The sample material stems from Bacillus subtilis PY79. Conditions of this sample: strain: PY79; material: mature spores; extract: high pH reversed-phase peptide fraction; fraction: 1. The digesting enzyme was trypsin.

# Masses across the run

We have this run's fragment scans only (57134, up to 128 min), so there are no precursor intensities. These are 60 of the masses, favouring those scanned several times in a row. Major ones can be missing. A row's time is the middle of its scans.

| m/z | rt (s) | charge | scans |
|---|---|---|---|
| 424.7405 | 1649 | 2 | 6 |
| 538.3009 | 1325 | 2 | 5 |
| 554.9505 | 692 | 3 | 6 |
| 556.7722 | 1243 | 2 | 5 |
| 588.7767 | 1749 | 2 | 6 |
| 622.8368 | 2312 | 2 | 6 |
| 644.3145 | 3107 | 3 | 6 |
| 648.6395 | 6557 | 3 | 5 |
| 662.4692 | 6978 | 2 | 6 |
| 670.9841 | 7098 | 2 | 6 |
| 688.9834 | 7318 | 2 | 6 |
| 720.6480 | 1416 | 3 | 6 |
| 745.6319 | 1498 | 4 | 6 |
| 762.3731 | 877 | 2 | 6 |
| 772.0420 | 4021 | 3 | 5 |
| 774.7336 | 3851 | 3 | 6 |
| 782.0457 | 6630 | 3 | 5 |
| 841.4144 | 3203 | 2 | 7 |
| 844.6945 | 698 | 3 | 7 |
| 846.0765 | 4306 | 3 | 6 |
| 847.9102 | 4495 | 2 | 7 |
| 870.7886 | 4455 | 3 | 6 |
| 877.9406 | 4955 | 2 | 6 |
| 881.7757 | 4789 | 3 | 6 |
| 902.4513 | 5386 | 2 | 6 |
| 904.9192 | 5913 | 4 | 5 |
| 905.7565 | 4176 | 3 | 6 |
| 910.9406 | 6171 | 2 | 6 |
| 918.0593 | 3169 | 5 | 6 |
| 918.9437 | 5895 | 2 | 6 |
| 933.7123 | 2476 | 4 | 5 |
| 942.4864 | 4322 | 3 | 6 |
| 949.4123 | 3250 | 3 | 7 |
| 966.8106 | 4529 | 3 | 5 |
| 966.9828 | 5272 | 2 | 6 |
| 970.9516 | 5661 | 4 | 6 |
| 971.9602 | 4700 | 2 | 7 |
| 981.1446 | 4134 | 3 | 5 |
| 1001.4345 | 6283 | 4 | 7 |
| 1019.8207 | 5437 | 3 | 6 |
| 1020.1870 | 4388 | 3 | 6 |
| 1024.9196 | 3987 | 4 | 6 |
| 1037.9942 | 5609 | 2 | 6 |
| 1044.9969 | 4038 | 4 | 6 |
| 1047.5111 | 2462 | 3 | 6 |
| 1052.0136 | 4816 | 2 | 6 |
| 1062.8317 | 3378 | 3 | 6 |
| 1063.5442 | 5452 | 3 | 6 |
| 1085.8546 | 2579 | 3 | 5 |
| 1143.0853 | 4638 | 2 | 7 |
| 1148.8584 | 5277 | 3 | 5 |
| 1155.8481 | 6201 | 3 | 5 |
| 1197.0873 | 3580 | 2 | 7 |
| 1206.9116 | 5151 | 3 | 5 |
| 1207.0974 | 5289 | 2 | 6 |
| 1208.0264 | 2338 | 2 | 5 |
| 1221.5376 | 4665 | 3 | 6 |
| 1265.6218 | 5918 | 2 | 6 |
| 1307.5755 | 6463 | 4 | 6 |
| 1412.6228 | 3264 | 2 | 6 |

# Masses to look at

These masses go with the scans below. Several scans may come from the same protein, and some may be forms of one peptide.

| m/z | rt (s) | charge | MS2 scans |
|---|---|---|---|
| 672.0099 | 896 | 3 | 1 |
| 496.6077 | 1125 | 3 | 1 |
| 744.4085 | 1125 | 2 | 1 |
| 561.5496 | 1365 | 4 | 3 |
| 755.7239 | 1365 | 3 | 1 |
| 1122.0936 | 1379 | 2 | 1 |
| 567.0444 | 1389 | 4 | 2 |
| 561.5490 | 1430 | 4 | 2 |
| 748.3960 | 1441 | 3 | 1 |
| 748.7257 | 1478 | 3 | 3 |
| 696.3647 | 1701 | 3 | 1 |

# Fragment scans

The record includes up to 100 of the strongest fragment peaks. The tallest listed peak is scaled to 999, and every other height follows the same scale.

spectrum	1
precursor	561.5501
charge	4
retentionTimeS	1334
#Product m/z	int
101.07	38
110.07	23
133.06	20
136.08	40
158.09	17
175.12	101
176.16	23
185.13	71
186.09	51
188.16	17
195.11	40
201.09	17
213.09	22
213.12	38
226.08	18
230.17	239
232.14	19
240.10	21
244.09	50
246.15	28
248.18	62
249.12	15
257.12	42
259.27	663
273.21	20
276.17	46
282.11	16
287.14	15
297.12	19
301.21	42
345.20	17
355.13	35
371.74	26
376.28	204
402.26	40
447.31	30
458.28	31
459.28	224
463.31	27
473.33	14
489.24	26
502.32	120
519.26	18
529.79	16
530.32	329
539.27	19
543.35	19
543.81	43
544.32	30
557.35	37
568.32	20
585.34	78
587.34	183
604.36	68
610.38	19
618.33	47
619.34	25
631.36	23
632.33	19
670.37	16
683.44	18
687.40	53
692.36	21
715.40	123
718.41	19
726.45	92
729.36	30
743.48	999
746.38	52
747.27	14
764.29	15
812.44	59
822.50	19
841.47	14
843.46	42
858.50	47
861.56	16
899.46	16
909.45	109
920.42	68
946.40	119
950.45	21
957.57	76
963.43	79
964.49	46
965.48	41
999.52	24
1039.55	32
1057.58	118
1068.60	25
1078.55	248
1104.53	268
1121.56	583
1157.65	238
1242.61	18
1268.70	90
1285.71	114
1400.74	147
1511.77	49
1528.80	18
Plausible peptides:
* (+229.16)-ATGAGQQDQAEVDPNK(+229.16)R - 0.99
Fragment annotation:
101.07 → imm Q
158.09 → y1-NH3
175.12 → y1
186.09 → int GAG
230.17 → tag ion
257.12 → int AGQ
273.21 → a1
287.14 → int TGAG
301.21 → b1
402.26 → b2
459.28 → b3
502.32 → a4
530.32 → b4
543.81 → y7(2+)
587.34 → b5
687.40 → a6
692.36 → y10-NH3(2+)
715.40 → b6
726.45 → y4-NH3
743.48 → y4
841.47 → y5-NH3
843.46 → b7
858.50 → y5
957.57 → y6
1068.60 → y7-H2O
1157.65 → y8
1268.70 → y9-NH3
1285.71 → y9
1400.74 → y10
1511.77 → y11-NH3
1528.80 → y11

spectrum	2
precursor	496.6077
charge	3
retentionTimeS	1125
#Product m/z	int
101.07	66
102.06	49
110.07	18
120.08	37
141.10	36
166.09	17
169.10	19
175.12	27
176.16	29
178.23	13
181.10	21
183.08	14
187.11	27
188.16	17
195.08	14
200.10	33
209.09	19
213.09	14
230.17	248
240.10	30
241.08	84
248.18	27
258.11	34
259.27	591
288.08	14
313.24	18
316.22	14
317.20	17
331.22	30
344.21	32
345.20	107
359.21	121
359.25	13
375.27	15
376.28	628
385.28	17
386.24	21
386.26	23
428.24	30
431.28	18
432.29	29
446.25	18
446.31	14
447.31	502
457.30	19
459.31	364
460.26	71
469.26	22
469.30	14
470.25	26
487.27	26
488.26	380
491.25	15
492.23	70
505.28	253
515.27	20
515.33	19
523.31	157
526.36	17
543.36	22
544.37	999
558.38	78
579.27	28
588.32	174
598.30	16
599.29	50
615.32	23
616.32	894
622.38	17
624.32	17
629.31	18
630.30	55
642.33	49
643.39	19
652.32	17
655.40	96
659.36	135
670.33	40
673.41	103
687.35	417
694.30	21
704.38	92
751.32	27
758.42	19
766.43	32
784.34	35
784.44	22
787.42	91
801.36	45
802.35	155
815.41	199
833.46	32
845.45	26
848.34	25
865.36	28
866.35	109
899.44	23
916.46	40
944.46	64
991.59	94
Plausible peptides:
* (+229.16)-EEQAQEPAK(+229.16) - 0.99
Fragment annotation:
101.07 → imm Q
102.06 → imm E
141.10 → int PA-CO
169.10 → int PA
200.10 → int QA
230.17 → tag ion
240.10 → int EQ-H2O
258.11 → int EQ
331.22 → a1
359.21 → b1
359.25 → y1-NH3
376.28 → y1
447.31 → y2
460.26 → a2
470.25 → b2-H2O
488.26 → b2
526.36 → y3-H2O
544.37 → y3
588.32 → a3
598.30 → b3-H2O
599.29 → b3-NH3
616.32 → b3
655.40 → y4-H2O
659.36 → a4
670.33 → b4-NH3
673.41 → y4
687.35 → b4
784.44 → y5-NH3
787.42 → a5
815.41 → b5
916.46 → a6
944.46 → b6

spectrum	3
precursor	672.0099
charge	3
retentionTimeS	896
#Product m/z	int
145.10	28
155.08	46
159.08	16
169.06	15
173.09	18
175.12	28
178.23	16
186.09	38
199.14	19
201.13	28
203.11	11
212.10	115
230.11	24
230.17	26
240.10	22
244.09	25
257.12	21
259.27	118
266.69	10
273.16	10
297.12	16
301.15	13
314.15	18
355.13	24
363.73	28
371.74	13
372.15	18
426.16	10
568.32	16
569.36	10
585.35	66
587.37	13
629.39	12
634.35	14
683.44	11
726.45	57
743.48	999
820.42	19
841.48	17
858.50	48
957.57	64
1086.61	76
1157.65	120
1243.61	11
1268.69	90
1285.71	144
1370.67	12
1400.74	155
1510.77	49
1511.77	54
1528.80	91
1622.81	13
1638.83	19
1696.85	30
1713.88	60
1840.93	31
Relative to scan 1, the neutral mass is about 229.16 Da lighter. Shared peaks include that scan's y1, y4, y5, y6, y8, y9, y10 and y11. Shifted by that mass: that scan's b2 to 173.09, b3 to 230.11, b4 to 301.15.
Plausible peptides:
* ATGAGQQDQAEVDPNK(+229.16)R - 0.99
Fragment annotation:
145.10 → a2
155.08 → b2-H2O
159.08 → int TG
173.09 → b2
175.12 → y1
186.09 → int GQ
212.10 → b3-H2O
230.11 → b3
230.17 → tag ion
244.09 → int QD
257.12 → int QQ
266.69 → y2(2+)
273.16 → a4
301.15 → b4
314.15 → int GQQ
363.73 → y4-NH3(2+)
372.15 → int QQD
569.36 → int PNK(+229.16)
629.39 → y3-NH3
634.35 → y9-H2O(2+)
726.45 → y4-NH3
743.48 → y4
820.42 → y12-NH3(2+)
841.48 → y5-NH3
858.50 → y5
957.57 → y6
1086.61 → y7
1157.65 → y8
1268.69 → y9-NH3
1285.71 → y9
1400.74 → y10
1511.77 → y11-NH3
1528.80 → y11
1696.85 → y13-NH3
1713.88 → y13

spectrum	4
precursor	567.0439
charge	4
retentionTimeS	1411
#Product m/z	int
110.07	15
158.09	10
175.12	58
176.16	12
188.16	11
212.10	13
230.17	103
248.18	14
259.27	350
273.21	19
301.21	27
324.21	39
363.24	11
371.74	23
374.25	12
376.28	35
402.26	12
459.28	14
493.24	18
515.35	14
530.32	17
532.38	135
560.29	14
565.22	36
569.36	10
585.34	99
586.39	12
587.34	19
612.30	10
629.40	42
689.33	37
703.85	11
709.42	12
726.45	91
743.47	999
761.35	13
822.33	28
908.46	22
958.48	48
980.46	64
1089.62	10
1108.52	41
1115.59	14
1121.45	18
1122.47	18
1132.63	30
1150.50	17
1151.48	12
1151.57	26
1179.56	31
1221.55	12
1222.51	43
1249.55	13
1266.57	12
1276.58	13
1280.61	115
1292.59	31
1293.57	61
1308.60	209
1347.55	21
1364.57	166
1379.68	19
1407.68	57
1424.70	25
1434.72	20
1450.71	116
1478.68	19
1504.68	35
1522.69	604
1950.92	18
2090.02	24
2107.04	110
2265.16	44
Compared with scan 1, this peptide measures about 21.98 Da heavier. Recurring here: that scan's b1, b2, b3, b4, b5, y1 and y4.
Plausible peptides:
* (+229.16)-ATGAGQQDQAEVDPNK(+229.16)R with a sodium ion in place of a proton (+21.982 Da) (unlocalised) - 0.90
Fragment annotation:
158.09 → y1-NH3
175.12 → y1
212.10 → int PN
230.17 → tag ion
273.21 → a1
301.21 → b1
402.26 → b2
459.28 → b3
515.35 → y2-NH3
530.32 → b4
532.38 → y2
569.36 → int PNK(+229.16)
587.34 → b5
629.40 → y3-NH3
726.45 → y4-NH3
743.47 → y4
980.46 → b8
1108.52 → b9
1151.57 → a10
1179.56 → b10
1280.61 → a11
1308.60 → b11
1379.68 → a12
1407.68 → b12
1504.68 → b13-H2O
1522.69 → b13
2265.16 → prec

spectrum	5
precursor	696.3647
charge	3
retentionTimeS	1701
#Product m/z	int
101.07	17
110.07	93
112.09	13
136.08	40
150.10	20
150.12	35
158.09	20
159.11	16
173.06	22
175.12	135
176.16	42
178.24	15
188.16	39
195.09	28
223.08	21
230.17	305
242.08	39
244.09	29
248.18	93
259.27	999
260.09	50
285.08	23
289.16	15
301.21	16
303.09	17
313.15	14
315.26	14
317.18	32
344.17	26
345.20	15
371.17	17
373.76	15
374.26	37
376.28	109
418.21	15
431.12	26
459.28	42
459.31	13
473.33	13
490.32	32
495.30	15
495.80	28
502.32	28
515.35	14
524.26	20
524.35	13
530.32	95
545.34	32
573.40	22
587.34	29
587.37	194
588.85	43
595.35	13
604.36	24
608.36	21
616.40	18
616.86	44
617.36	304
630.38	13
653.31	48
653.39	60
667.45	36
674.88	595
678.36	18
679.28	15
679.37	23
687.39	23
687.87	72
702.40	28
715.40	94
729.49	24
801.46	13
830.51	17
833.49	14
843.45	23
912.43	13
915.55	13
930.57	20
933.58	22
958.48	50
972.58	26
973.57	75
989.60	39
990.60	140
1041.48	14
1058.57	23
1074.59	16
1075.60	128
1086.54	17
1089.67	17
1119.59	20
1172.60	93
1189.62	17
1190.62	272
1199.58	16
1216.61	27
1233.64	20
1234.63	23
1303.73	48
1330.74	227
Against scan 1, the neutral mass is about 156.10 Da lighter. Recurring here: that scan's b1, b3, b4, b5, b6 and b7. Shifted by that mass: that scan's y4 to 587.37 (y3 here), y5 to 702.40 (y4 here), y6 to 801.46 (y5 here).
Plausible peptides:
* (+229.16)-ATGAGQQDQAEVDPNK(+229.16) - 0.90
Fragment annotation:
101.07 → imm Q
230.17 → tag ion
301.21 → b1
374.26 → a2
376.28 → y1
459.28 → b3
490.32 → y2
502.32 → a4
530.32 → b4
587.34 → b5
587.37 → y3
702.40 → y4
715.40 → b6
801.46 → y5
843.45 → b7
958.48 → b8
1086.54 → b9

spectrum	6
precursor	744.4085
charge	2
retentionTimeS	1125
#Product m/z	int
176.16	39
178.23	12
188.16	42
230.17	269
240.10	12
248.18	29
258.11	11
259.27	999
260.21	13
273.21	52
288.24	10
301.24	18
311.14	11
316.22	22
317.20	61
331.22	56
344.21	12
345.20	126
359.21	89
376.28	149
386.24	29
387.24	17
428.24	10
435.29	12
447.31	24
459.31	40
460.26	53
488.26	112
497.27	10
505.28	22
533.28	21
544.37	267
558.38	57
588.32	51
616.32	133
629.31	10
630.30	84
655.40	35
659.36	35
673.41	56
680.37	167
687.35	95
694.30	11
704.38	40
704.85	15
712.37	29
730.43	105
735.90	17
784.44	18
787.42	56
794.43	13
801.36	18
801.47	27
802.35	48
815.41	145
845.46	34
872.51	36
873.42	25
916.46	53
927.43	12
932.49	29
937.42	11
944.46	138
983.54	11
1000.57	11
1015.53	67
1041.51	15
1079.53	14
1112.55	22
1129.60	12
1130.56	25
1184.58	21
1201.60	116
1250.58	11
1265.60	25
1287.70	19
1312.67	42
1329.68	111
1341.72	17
Same neutral mass as scan 2, at another charge and at about the same time. Recurring here: that scan's b3, b4, b5, b6, y1, y2, y3 and y4.
Plausible peptides:
* (+229.16)-EEQAQEPAK(+229.16) - 0.99
Fragment annotation:
230.17 → tag ion
331.22 → a1
359.21 → b1
376.28 → y1
447.31 → y2
460.26 → a2
488.26 → b2
544.37 → y3
588.32 → a3
616.32 → b3
655.40 → y4-H2O
659.36 → a4
673.41 → y4
687.35 → b4
735.90 → prec-NH3(2+)
784.44 → y5-NH3
787.42 → a5
801.47 → y5
815.41 → b5
872.51 → y6
916.46 → a6
927.43 → b6-NH3
944.46 → b6
983.54 → y7-NH3
1000.57 → y7
1041.51 → b7
1112.55 → b8
1129.60 → y8

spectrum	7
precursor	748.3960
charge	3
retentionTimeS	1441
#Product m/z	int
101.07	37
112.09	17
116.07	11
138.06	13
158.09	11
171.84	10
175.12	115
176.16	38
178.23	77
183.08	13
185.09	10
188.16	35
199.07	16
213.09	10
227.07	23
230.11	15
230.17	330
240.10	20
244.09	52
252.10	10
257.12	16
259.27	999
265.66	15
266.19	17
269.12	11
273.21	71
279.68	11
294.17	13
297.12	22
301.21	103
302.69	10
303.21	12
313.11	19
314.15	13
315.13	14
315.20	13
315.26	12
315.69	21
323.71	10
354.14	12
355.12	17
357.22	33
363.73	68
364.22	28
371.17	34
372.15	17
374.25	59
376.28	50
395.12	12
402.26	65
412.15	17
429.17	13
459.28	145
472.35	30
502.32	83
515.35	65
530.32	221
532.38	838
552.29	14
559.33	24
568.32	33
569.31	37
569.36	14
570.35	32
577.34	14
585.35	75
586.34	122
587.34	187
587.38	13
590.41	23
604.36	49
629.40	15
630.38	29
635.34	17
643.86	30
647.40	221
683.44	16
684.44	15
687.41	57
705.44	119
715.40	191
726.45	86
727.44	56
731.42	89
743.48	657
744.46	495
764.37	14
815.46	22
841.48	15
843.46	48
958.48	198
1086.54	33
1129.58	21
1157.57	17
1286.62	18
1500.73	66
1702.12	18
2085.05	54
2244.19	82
Same neutral mass as scan 1, at another charge, but 2 min later. Recurring here: scan 1's b2, b3, b4, b5, b6, b7, y1 and y4.
Plausible peptides:
* (+229.16)-ATGAGQQDQAEVDPNK(+229.16)R - 0.99
Fragment annotation:
101.07 → imm Q
112.09 → imm R-NH3
158.09 → y1-NH3
175.12 → y1
185.09 → int DP-CO
213.09 → int DP
230.11 → int TGA
230.17 → tag ion
244.09 → int QD
257.12 → int QQ
273.21 → a1
301.21 → b1
314.15 → int GQQ
315.13 → int DQA
315.20 → y3-NH3(2+)
363.73 → y4-NH3(2+)
372.15 → int QQD
402.26 → b2
429.17 → int GQQD
459.28 → b3
502.32 → a4
515.35 → y2-NH3
530.32 → b4
532.38 → y2
569.36 → int PNK(+229.16)
587.34 → b5
629.40 → y3-NH3
687.41 → a6
715.40 → b6
726.45 → y4-NH3
743.48 → y4
815.46 → a7
841.48 → y5-NH3
843.46 → b7
958.48 → b8
1086.54 → b9
1129.58 → a10
1157.57 → b10
1286.62 → b11
1500.73 → b13

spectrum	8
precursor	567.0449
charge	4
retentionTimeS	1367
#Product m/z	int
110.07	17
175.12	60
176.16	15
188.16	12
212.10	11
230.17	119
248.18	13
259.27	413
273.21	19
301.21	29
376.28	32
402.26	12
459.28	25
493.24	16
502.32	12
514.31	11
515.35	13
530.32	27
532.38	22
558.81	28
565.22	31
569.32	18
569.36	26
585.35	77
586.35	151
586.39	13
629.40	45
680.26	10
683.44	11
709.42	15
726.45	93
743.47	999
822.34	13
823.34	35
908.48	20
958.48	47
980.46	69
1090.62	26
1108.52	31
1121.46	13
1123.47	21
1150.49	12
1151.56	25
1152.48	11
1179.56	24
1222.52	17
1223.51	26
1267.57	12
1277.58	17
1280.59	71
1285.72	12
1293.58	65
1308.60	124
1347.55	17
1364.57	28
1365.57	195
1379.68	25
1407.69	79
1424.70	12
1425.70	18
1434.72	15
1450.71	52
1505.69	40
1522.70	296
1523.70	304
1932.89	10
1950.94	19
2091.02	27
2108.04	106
Same precursor as scan 4. Shared peaks include that scan's b8, b9, b10, b11, b13, y1, y2 and y4.
Plausible peptides:
* (+229.16)-ATGAGQQDQAEVDPNK(+229.16)R, carrying a sodium ion in place of a proton (+21.982 Da) at an undetermined site - 0.90
Fragment annotation:
175.12 → y1
212.10 → int PN
230.17 → tag ion
273.21 → a1
301.21 → b1
402.26 → b2
459.28 → b3
502.32 → a4
515.35 → y2-NH3
530.32 → b4
532.38 → y2
569.32 → b5-H2O
569.36 → int PNK(+229.16)
629.40 → y3-NH3
726.45 → y4-NH3
743.47 → y4
980.46 → b8
1108.52 → b9
1151.56 → a10
1179.56 → b10
1285.72 → y9
1308.60 → b11
1505.69 → b13-NH3
1522.70 → b13
1523.70 → b13+i

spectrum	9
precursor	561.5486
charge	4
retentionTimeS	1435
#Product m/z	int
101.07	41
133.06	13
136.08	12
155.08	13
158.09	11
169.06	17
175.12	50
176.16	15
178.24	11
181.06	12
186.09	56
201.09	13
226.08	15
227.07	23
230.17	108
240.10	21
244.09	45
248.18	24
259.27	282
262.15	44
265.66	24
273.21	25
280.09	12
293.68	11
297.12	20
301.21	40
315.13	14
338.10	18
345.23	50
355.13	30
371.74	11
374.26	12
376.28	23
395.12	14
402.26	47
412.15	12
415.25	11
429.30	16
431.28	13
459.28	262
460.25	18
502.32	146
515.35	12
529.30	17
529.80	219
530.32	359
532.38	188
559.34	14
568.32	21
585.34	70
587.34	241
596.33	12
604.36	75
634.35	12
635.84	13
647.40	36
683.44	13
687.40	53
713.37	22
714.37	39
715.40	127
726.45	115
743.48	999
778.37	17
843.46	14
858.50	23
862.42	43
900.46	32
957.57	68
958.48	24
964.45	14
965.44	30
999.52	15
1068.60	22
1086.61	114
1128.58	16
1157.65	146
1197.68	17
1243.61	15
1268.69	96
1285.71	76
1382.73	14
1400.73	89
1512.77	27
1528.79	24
Same neutral mass as scan 7, at another charge and at about the same time. Shared peaks include that scan's b4, b5, b6, b7, b8, y1, y2 and y4.
Plausible peptides:
* (+229.16)-ATGAGQQDQAEVDPNK(+229.16)R - 0.99
Fragment annotation:
101.07 → imm Q
158.09 → y1-NH3
175.12 → y1
186.09 → int GQ
201.09 → int AE
230.17 → tag ion
244.09 → int QD
273.21 → a1
301.21 → b1
315.13 → int DQA
402.26 → b2
431.28 → a3
459.28 → b3
502.32 → a4
515.35 → y2-NH3
530.32 → b4
532.38 → y2
559.34 → a5
587.34 → b5
687.40 → a6
715.40 → b6
726.45 → y4-NH3
743.48 → y4
843.46 → b7
858.50 → y5
957.57 → y6
958.48 → b8
1068.60 → y7-H2O
1086.61 → y7
1157.65 → y8
1268.69 → y9-NH3
1285.71 → y9
1382.73 → y10-H2O
1400.73 → y10
1528.79 → y11

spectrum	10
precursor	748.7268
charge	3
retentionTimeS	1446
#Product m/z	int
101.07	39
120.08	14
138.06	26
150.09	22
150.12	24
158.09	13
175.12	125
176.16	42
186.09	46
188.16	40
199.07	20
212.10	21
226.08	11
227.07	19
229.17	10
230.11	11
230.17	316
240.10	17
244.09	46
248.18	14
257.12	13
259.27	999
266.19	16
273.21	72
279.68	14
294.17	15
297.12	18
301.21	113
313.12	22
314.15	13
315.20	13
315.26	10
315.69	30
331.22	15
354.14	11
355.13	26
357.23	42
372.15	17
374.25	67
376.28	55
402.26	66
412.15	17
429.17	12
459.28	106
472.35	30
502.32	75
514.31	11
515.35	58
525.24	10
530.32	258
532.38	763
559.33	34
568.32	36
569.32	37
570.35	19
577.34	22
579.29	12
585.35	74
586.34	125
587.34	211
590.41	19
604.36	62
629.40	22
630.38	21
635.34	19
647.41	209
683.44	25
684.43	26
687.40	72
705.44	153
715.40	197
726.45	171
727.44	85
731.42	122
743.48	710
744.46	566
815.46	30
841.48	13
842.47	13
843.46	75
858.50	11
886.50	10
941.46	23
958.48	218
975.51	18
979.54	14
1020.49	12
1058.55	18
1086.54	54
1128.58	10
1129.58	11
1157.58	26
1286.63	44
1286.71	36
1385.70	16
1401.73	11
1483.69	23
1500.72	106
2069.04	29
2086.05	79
Compared with scan 1, the neutral mass is about 0.99 Da heavier. Shared peaks include scan 1's b1, b2, b3, b4, b5, b6, b7 and y1. Moved by the same mass: that scan's y4 to 744.46, y9 to 1286.71, y10 to 1401.73.
Plausible peptides:
* (+229.16)-ATGAGQQDQAEVDPN(+0.98)K(+229.16)R - 0.99
Fragment annotation:
101.07 → imm Q
158.09 → y1-NH3
175.12 → y1
186.09 → int GQ
212.10 → int TGA-H2O
230.11 → int TGA
230.17 → tag ion
244.09 → int QD
257.12 → int QQ
273.21 → a1
301.21 → b1
314.15 → int GQQ
315.69 → y3-NH3(2+)
372.15 → int QQD
402.26 → b2
429.17 → int GQQD
459.28 → b3
502.32 → a4
515.35 → y2-NH3
530.32 → b4
532.38 → y2
570.35 → int PN(+0.98)K(+229.16)
587.34 → b5
629.40 → y3-H2O
630.38 → y3-NH3
635.34 → y9-NH3(2+)
647.41 → y3
687.40 → a6
715.40 → b6
726.45 → y4-H2O
727.44 → y4-NH3
744.46 → y4
815.46 → a7
841.48 → y5-H2O
842.47 → y5-NH3
843.46 → b7
941.46 → b8-NH3
958.48 → b8
1058.55 → a9
1086.54 → b9
1129.58 → a10
1157.58 → b10
1286.63 → b11
1286.71 → y9
1385.70 → b12
1401.73 → y10
1483.69 → b13-NH3
1500.72 → b13

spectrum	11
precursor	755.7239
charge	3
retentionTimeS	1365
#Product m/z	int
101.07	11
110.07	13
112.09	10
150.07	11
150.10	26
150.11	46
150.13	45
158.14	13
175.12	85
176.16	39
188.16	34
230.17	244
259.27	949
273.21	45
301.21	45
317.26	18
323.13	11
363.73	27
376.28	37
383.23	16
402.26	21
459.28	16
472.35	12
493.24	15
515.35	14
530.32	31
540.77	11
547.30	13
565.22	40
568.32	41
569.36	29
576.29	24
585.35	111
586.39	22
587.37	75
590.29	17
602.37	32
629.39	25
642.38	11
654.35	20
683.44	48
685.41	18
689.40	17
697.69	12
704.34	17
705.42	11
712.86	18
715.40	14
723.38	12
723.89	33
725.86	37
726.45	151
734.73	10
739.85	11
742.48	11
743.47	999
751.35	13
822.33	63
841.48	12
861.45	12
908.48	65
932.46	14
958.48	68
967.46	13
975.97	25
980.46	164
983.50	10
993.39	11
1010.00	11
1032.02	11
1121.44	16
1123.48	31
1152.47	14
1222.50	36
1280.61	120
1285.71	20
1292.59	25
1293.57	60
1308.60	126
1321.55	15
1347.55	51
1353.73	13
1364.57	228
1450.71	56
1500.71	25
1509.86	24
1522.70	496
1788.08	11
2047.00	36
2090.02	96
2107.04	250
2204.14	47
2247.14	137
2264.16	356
Same neutral mass as scan 8, in a different charge state and at about the same time. Shared peaks include that scan's b3, b4, b8, b11, b13, y1, y4 and y9.
Plausible peptides:
* (+229.16)-ATGAGQQDQAEVDPNK(+229.16)R, carrying a sodium ion in place of a proton (+21.982 Da) at an undetermined site - 0.90
Fragment annotation:
101.07 → imm Q
112.09 → imm R-NH3
175.12 → y1
230.17 → tag ion
273.21 → a1
301.21 → b1
363.73 → y4-NH3(2+)
402.26 → b2
459.28 → b3
515.35 → y2-NH3
530.32 → b4
569.36 → int PNK(+229.16)
629.39 → y3-NH3
715.40 → b6
726.45 → y4-NH3
743.47 → y4
841.48 → y5-NH3
932.46 → y15(2+)
980.46 → b8
1280.61 → a11
1285.71 → y9
1308.60 → b11
1522.70 → b13

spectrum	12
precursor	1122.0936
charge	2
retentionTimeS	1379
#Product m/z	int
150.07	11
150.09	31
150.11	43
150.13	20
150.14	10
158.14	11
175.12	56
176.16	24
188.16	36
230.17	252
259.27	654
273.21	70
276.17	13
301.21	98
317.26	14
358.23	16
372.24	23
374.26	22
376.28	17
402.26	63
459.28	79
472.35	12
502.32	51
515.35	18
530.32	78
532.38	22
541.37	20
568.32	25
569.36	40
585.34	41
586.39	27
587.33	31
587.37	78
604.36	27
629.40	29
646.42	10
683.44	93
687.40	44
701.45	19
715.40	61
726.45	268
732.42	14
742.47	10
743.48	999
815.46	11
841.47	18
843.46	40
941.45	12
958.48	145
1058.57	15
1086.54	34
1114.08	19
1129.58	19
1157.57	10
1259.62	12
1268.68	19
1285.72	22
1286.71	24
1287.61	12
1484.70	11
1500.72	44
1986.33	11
Same neutral mass as scan 1, at another charge. Shared peaks include scan 1's b3, b4, b5, b6, b7, y1, y4 and y9.
Plausible peptides:
* (+229.16)-ATGAGQQDQAEVDPNK(+229.16)R - 0.99
Fragment annotation:
175.12 → y1
230.17 → tag ion
273.21 → a1
301.21 → b1
374.26 → a2
402.26 → b2
459.28 → b3
502.32 → a4
515.35 → y2-NH3
530.32 → b4
532.38 → y2
569.36 → int PNK(+229.16)
587.33 → b5
629.40 → y3-NH3
646.42 → y3
687.40 → a6
715.40 → b6
726.45 → y4-NH3
743.48 → y4
815.46 → a7
841.47 → y5-NH3
843.46 → b7
941.45 → b8-NH3
958.48 → b8
1086.54 → b9
1268.68 → y9-NH3
1285.72 → y9
1500.72 → b13

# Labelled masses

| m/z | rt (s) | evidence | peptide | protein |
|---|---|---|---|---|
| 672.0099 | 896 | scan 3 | ATGAGQQDQAEVDPNK(+229.16)R | pdhC |
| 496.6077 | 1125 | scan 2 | (+229.16)-EEQAQEPAK(+229.16) | pdhC |
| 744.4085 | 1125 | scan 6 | (+229.16)-EEQAQEPAK(+229.16) | pdhC |
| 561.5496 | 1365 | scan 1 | (+229.16)-ATGAGQQDQAEVDPNK(+229.16)R | pdhC |
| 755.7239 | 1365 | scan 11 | (+229.16)-ATGAGQQDQAEVDPNK(+229.16)R and a sodium ion in place of a proton (+21.982 Da), position not fixed by the fragments | pdhC |
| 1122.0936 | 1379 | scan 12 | (+229.16)-ATGAGQQDQAEVDPNK(+229.16)R | pdhC |
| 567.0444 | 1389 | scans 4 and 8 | (+229.16)-ATGAGQQDQAEVDPNK(+229.16)R and a sodium ion in place of a proton (+21.982 Da), position not fixed by the fragments | pdhC |
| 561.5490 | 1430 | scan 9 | (+229.16)-ATGAGQQDQAEVDPNK(+229.16)R | pdhC |
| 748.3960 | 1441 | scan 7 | (+229.16)-ATGAGQQDQAEVDPNK(+229.16)R | pdhC |
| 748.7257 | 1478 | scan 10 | (+229.16)-ATGAGQQDQAEVDPN(+0.98)K(+229.16)R | pdhC |
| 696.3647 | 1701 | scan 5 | (+229.16)-ATGAGQQDQAEVDPNK(+229.16) | pdhC |

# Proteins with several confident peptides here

- Scans 1, 2, 3, 4, 5, 6, 7, 8, 9, 10, 11 and 12: 3 peptides of Dihydrolipoyllysine-residue acetyltransferase component of pyruvate dehydrogenase complex (pdhC, P21883). These scans cover residues 114-139 of its 442 residues.